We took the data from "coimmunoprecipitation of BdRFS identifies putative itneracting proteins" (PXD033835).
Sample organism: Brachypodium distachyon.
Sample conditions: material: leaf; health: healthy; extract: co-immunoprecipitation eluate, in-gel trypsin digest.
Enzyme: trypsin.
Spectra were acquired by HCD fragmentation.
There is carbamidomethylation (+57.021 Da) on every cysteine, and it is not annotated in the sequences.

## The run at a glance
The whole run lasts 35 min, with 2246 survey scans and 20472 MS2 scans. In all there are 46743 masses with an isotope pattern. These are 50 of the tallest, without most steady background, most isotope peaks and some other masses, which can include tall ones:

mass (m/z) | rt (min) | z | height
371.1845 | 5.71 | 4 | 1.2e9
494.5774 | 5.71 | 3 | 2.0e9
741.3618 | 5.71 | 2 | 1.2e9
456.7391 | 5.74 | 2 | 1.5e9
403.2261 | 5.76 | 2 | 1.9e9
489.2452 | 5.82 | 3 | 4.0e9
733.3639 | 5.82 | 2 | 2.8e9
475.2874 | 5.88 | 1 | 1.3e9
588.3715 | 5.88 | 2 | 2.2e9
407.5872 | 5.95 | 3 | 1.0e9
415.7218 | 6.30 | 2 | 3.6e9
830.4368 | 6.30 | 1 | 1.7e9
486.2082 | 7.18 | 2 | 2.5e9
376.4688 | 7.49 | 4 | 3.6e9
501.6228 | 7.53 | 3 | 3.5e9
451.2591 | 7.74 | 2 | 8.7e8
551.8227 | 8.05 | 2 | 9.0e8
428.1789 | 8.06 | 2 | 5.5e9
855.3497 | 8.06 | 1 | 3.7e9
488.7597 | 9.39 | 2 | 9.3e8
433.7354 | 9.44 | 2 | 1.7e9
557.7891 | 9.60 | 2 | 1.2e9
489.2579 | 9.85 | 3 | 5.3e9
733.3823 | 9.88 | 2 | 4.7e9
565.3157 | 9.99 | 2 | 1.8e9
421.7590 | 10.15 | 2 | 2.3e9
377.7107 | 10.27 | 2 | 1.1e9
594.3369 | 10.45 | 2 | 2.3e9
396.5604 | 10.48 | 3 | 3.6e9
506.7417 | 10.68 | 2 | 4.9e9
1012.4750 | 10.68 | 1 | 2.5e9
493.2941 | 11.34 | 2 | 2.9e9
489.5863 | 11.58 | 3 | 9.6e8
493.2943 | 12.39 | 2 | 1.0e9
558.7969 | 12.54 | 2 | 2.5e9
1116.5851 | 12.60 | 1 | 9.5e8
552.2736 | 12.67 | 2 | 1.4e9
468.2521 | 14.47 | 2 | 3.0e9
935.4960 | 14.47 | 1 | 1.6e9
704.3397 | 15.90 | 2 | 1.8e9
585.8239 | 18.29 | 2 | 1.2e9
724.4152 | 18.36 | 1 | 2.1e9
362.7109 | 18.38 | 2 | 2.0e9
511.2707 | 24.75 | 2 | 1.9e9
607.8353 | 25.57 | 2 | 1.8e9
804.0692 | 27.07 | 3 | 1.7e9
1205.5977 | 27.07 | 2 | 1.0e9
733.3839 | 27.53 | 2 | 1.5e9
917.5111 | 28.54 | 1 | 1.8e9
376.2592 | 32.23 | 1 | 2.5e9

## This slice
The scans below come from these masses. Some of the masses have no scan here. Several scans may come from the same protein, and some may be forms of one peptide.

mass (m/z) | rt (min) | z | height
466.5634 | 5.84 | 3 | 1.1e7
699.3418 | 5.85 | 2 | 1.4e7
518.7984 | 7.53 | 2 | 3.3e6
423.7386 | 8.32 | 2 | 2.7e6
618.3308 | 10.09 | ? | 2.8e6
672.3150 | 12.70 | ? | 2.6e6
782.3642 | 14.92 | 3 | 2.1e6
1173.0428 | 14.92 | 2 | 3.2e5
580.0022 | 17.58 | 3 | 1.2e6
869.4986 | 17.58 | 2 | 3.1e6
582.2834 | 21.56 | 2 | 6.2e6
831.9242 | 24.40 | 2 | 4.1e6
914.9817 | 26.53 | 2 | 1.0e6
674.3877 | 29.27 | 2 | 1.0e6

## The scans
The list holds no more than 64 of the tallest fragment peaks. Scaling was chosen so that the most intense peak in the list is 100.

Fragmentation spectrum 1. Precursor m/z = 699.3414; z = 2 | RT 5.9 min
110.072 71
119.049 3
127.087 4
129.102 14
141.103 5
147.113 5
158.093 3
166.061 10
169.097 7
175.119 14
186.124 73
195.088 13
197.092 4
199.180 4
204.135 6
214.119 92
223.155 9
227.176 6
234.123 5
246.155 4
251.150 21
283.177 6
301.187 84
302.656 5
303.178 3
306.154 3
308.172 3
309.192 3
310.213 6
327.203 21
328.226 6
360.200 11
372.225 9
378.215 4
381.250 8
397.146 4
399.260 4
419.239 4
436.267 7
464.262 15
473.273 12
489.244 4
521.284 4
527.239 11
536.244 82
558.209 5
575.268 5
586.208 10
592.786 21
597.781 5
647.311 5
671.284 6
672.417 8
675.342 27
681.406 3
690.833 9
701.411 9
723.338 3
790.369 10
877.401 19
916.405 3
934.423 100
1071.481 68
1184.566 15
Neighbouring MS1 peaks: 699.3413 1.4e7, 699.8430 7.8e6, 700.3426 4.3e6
What each peak is: immonium H 110.072; y1-NH3 158.093; y1 175.119; a2 186.124; internal-HG 195.088; b2-NH3 197.092; b2 214.119; internal-IH-CO 223.155; y2 246.155; internal-IH 251.150; internal-IHG 308.172; b3-H2O 309.192; b3 327.203; y3 360.200; internal-HGSD 397.146; a4 436.267; b4 464.262; y4 489.244; b5 521.284; y10-H2O++ 527.239; y10++ 536.244; y11++ 592.786; y6 675.342; p-NH3++ 690.833; b7 723.338; y7 790.369; y8 877.401; y9-H2O 916.405; y9 934.423; y10 1071.481; y11 1184.566
Hits:
1. NVIHGSDSVENAR | 0.99

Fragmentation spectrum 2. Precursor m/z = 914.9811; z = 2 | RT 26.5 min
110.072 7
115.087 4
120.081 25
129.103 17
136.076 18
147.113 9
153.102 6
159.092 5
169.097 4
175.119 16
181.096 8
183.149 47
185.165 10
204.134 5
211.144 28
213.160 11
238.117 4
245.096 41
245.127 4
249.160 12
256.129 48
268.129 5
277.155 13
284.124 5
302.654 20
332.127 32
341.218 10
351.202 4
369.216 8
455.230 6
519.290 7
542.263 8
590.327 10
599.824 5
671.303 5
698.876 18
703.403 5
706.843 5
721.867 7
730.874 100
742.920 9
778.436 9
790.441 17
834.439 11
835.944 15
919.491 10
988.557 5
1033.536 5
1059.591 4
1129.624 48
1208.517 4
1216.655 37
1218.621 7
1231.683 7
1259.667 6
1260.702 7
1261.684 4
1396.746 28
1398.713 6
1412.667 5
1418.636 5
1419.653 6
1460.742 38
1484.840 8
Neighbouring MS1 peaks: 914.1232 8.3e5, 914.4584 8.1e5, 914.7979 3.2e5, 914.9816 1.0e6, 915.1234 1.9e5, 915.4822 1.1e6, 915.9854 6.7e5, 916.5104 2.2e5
What each peak is: internal-AP 169.097; y1 175.119; internal-PL-CO 183.149; internal-PL 211.144; b3-H2O 238.117; internal-PM[+15.9949] 245.096; b3 256.129; internal-PM[+15.9949]S 332.127; a4 341.218; b4-H2O 351.202; b4 369.216; internal-PLPM[+15.9949] 455.230; y5 519.290; internal-PLPM[+15.9949]S 542.263; y6 590.327; y12-H2O++ 599.824; internal-PM[+15.9949]SPLE 671.303; y14-CH4SO++ 698.876; y14-H2O++ 721.867; y14++ 730.874; y8 790.441; y16++ 835.944; y9 919.491; y11 1129.624; y12 1216.655; y14-CH4SO 1396.746; y14 1460.742
Hits:
1. SAPLPM[+15.9949]SPLESLASSAVR | 0.85
2. SAPIPM[+15.9949]SPLESLASSAVR | 0.15
The sequence fits with Ile and with Leu.

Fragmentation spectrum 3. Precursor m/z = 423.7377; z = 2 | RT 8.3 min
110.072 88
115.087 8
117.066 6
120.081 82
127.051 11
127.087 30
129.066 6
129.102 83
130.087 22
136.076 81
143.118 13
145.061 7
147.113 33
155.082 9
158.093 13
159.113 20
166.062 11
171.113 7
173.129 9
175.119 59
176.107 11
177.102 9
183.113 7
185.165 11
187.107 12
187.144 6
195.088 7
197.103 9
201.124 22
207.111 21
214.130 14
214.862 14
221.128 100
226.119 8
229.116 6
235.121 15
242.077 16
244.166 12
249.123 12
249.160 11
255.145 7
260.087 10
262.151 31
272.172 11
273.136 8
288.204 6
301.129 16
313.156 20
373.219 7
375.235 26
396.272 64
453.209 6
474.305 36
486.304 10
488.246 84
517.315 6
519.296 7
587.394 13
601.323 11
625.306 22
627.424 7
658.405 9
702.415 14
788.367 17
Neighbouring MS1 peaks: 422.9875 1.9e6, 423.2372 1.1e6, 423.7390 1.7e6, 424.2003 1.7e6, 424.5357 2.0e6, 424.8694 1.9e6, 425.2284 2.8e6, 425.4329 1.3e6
What each peak is: a2 117.066; b2-H2O 127.051; b2 145.061; y1-NH3 158.093; y1 175.119; b3-H2O 242.077; b3 260.087; y3 375.235; y4 474.305; y6 702.415
Hits:
1. GSDLVTVR | 0.98

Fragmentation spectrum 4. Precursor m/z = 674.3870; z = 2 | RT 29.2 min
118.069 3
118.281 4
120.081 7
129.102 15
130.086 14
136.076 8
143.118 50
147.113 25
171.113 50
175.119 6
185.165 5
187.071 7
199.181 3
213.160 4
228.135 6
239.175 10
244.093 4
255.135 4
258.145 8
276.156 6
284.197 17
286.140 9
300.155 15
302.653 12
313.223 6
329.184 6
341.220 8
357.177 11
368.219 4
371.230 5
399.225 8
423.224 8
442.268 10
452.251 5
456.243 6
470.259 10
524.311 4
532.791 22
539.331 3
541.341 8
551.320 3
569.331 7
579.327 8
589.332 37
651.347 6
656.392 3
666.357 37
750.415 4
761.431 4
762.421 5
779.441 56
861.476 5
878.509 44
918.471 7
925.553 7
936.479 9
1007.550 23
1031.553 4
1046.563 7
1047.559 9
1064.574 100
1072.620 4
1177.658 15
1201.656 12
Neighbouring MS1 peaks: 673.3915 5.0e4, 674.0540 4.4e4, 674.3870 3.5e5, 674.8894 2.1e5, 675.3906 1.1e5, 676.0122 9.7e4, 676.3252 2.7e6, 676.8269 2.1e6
What each peak is: immonium F 120.081; y1-H2O 129.102; y1-NH3 130.086; a2 143.118; y1 147.113; b2 171.113; internal-VI-CO 185.165; internal-GE 187.071; internal-VI 213.160; y2-H2O 258.145; y2 276.156; b3 284.197; internal-GEV 286.140; internal-IGE 300.155; a4 313.223; b4 341.220; internal-IGEV 399.225; y3 423.224; a5 442.268; b5-H2O 452.251; b5 470.259; y9++ 532.791; b6-H2O 551.320; b6 569.331; y4 579.327; y10++ 589.332; y5 666.357; y6-H2O 761.431; y6-NH3 762.421; y6 779.441; y7-NH3 861.476; y7 878.509; b9 925.553; y8 1007.550; y9-H2O 1046.563; y9-H2O iso1 1047.559; y9 1064.574; b10 1072.620; y10 1177.658; b11 1201.656
Hits:
1. GLIGEVISRFEK | 0.99

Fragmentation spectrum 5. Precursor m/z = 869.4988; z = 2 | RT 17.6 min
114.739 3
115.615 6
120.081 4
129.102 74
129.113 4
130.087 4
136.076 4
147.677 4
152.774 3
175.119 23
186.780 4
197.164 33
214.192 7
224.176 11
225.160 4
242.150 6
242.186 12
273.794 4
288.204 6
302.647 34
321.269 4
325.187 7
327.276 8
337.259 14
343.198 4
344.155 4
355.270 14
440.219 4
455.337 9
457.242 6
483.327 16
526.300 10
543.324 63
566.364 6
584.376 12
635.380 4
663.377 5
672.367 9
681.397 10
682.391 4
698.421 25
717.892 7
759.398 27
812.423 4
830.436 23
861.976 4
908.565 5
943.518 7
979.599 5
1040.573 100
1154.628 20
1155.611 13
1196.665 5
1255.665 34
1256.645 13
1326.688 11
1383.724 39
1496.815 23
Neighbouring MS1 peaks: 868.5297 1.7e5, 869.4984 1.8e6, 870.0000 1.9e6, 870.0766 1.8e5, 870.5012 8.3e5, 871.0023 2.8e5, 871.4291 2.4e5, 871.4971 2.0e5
What each peak is: immonium R 129.113; y1 175.119; a2 214.192; b2-H2O 224.176; b2-NH3 225.160; internal-IGA 242.150; b2 242.186; y2 288.204; internal-NPL 325.187; a3 327.276; b3-H2O 337.259; internal-IGAT 343.198; internal-GATN 344.155; b3 355.270; a5 455.337; b5 483.327; y5-NH3 526.300; y5 543.324; b6-H2O 566.364; b6 584.376; y6 672.367; b7-NH3 681.397; b7 698.421; y7 759.398; y8-H2O 812.423; y8 830.436; b9 908.565; y9 943.518; b10 979.599; y10 1040.573; y11 1154.628; y12 1255.665; y13 1326.688; y14 1383.724; y15 1496.815
Hits:
1. KIIGATNPLASEPGTIR | 0.99

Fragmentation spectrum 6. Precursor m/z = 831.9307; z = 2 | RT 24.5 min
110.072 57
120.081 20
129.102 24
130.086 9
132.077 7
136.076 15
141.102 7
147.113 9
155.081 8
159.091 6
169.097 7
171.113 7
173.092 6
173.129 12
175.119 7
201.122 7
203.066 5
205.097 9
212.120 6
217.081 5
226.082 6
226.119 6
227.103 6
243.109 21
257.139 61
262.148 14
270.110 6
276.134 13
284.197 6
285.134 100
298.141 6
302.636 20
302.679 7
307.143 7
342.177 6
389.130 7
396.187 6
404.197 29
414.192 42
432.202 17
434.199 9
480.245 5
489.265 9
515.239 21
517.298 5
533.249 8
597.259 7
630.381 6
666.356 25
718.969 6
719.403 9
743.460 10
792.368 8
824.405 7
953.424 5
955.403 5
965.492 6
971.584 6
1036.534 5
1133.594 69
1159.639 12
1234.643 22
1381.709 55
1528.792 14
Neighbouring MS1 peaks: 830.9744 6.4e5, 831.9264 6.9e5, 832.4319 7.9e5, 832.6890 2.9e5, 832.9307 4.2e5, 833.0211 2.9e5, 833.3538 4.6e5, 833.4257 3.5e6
What each peak is: y1-H2O 129.102; y1-NH3 130.086; y1 147.113; b2-H2O 155.081; b2 173.092; b3-H2O 270.110; y5 517.298; y6 630.381; y7 743.460; y9 971.584
Hits:
1. ATDSESTEVILDAALK | 0.90

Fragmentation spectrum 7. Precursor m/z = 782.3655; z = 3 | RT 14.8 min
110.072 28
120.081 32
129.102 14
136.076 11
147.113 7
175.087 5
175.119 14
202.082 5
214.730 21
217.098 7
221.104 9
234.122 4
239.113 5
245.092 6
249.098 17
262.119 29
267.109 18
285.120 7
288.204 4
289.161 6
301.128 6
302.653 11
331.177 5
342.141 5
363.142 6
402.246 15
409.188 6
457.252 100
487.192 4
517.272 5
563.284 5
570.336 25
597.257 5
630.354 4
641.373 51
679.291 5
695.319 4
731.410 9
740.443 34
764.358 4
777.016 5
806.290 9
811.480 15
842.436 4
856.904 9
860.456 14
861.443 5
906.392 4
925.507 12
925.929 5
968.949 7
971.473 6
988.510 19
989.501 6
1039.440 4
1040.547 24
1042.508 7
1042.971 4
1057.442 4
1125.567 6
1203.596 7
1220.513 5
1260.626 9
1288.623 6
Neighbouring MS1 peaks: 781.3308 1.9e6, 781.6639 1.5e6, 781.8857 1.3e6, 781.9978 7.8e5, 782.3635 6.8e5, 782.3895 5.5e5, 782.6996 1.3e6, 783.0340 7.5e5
What each peak is: immonium H 110.072; immonium F 120.081; immonium Y 136.076; y1 175.119; a2 234.122; b2-NH3 245.092; b2 262.119; y2 288.204; y3 402.246; b3 409.188; y4 517.272; y9++ 563.284; y5 630.354; b11++ 679.291; y6 731.410; y7-H2O 842.436; y14++ 856.904; y7 860.456; b15-NH3++ 906.392; y16++ 968.949; y8-NH3 971.473; y8 988.510; b9-H2O 1039.440; b9 1057.442; y9 1125.567; b10 1220.513; y10 1288.623
Hits:
1. FNFSHGTHEYHQETLDNLR | 0.99

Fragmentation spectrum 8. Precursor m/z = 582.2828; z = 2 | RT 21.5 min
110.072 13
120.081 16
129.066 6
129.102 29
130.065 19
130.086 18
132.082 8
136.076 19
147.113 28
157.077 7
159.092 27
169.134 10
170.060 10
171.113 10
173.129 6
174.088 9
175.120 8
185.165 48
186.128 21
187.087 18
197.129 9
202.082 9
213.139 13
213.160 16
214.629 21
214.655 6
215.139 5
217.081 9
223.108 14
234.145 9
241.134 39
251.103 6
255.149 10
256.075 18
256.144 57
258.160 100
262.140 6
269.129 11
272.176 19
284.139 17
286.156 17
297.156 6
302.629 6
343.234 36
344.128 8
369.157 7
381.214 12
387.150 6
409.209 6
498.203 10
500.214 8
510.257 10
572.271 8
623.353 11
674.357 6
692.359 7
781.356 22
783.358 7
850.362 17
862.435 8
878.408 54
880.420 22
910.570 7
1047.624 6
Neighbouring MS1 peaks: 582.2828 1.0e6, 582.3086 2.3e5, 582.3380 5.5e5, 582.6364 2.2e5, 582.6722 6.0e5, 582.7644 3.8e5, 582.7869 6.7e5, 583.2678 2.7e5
What each peak is: no ion series assigned
Hits: no reliable match

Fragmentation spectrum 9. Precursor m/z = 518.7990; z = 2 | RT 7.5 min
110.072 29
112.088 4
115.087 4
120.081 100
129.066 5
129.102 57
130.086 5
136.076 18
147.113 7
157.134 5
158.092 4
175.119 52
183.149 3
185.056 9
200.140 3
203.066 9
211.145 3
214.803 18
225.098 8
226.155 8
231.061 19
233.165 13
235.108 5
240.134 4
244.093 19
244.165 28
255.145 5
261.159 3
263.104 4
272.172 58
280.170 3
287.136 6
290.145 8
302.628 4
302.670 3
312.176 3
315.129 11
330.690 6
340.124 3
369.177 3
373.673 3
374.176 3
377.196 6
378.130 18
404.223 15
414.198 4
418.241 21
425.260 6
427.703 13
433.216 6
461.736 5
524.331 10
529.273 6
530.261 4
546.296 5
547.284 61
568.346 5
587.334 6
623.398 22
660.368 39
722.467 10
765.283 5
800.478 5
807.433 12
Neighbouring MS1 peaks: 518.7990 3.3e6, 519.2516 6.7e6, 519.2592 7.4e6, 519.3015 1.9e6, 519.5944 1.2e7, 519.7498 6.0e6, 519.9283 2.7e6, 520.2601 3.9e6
What each peak is: immonium H 110.072; immonium R-NH3 112.088; b2 129.066; y1-NH3 158.092; y1 175.119; b3 244.093; a4 287.136; y2 312.176; b4 315.129; b5 414.198; y3 425.260; y4 524.331; y5 623.398; y6 722.467
Hits:
1. AGDAVVVLHR | 0.99
Probably co-isolated: DDFIEKDR (2+, m/z 519.25): b2 231.061; y2 290.145; b3 378.130; y3 418.241; y4 547.284; y5 660.368; y6 807.433

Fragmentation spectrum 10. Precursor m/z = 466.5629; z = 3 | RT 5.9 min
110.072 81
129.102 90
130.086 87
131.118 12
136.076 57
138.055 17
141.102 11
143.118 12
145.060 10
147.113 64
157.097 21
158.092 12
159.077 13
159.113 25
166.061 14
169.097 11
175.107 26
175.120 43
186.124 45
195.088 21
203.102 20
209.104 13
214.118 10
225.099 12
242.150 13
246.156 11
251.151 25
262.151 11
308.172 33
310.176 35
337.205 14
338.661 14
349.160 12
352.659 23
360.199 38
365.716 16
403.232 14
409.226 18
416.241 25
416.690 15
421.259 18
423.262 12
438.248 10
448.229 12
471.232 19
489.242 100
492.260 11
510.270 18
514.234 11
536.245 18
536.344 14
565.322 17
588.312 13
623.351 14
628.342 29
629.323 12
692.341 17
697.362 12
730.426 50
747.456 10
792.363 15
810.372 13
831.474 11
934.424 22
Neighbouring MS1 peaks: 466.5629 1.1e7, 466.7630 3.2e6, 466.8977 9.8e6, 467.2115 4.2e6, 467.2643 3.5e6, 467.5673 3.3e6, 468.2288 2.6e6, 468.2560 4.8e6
Same neutral mass as scan 1, at another charge and at about the same time. Shared peaks include scan 1's b2, y1, y2, y3, y4, y9 and y10++.
What each peak is: immonium H 110.072; y1-NH3 158.092; y1 175.120; a2 186.124; b2 214.118; y2 246.156; internal-IHG 308.172; b3-NH3 310.176; y3 360.199; y4-H2O 471.232; y4 489.242; y10++ 536.245; y5 588.312; b8-H2O 792.363; b8 810.372; y9 934.424
Hits:
1. NVIHGSDSVENAR | 0.99

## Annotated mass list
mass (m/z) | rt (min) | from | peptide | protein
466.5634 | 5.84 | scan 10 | NVIHGSDSVENAR | NDPK2
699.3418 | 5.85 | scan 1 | NVIHGSDSVENAR | NDPK2
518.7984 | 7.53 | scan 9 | AGDAVVVLHR | Pyruvate kinase (I1J3C6)
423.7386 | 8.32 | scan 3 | GSDLVTVR | Pyruvate kinase (I1J3C6)
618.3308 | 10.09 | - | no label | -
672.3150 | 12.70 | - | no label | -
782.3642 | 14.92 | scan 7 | FNFSHGTHEYHQETLDNLR | Pyruvate kinase (I1J3C6)
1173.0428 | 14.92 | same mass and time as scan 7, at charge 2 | FNFSHGTHEYHQETLDNLR | Pyruvate kinase (I1J3C6)
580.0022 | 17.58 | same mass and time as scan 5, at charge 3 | KIIGATNPLASEPGTIR | NDPK2
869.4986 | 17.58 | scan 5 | KIIGATNPLASEPGTIR | NDPK2
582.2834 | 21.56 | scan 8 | no label | -
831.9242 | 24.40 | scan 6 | ATDSESTEVILDAALK | Pyruvate kinase (I1J3C6)
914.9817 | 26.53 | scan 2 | SAPLPM[+15.9949]SPLESLASSAVR | Pyruvate kinase (I1J3C6)
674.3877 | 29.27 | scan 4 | GLIGEVISRFEK | NDPK2

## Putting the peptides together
- Scans 1, 4, 5 and 10: 3 peptides of Nucleoside diphosphate kinase (NDPK2, I1I679). These scans cover residues 18-29, 88-104 and 114-126 of its 151 residues.
- Scans 2, 3, 6, 7 and 9: 5 peptides of Pyruvate kinase (LOC100823647, I1J3C6). These scans cover residues 55-73, 222-229, 375-392, 467-482 and 492-501 of its 514 residues.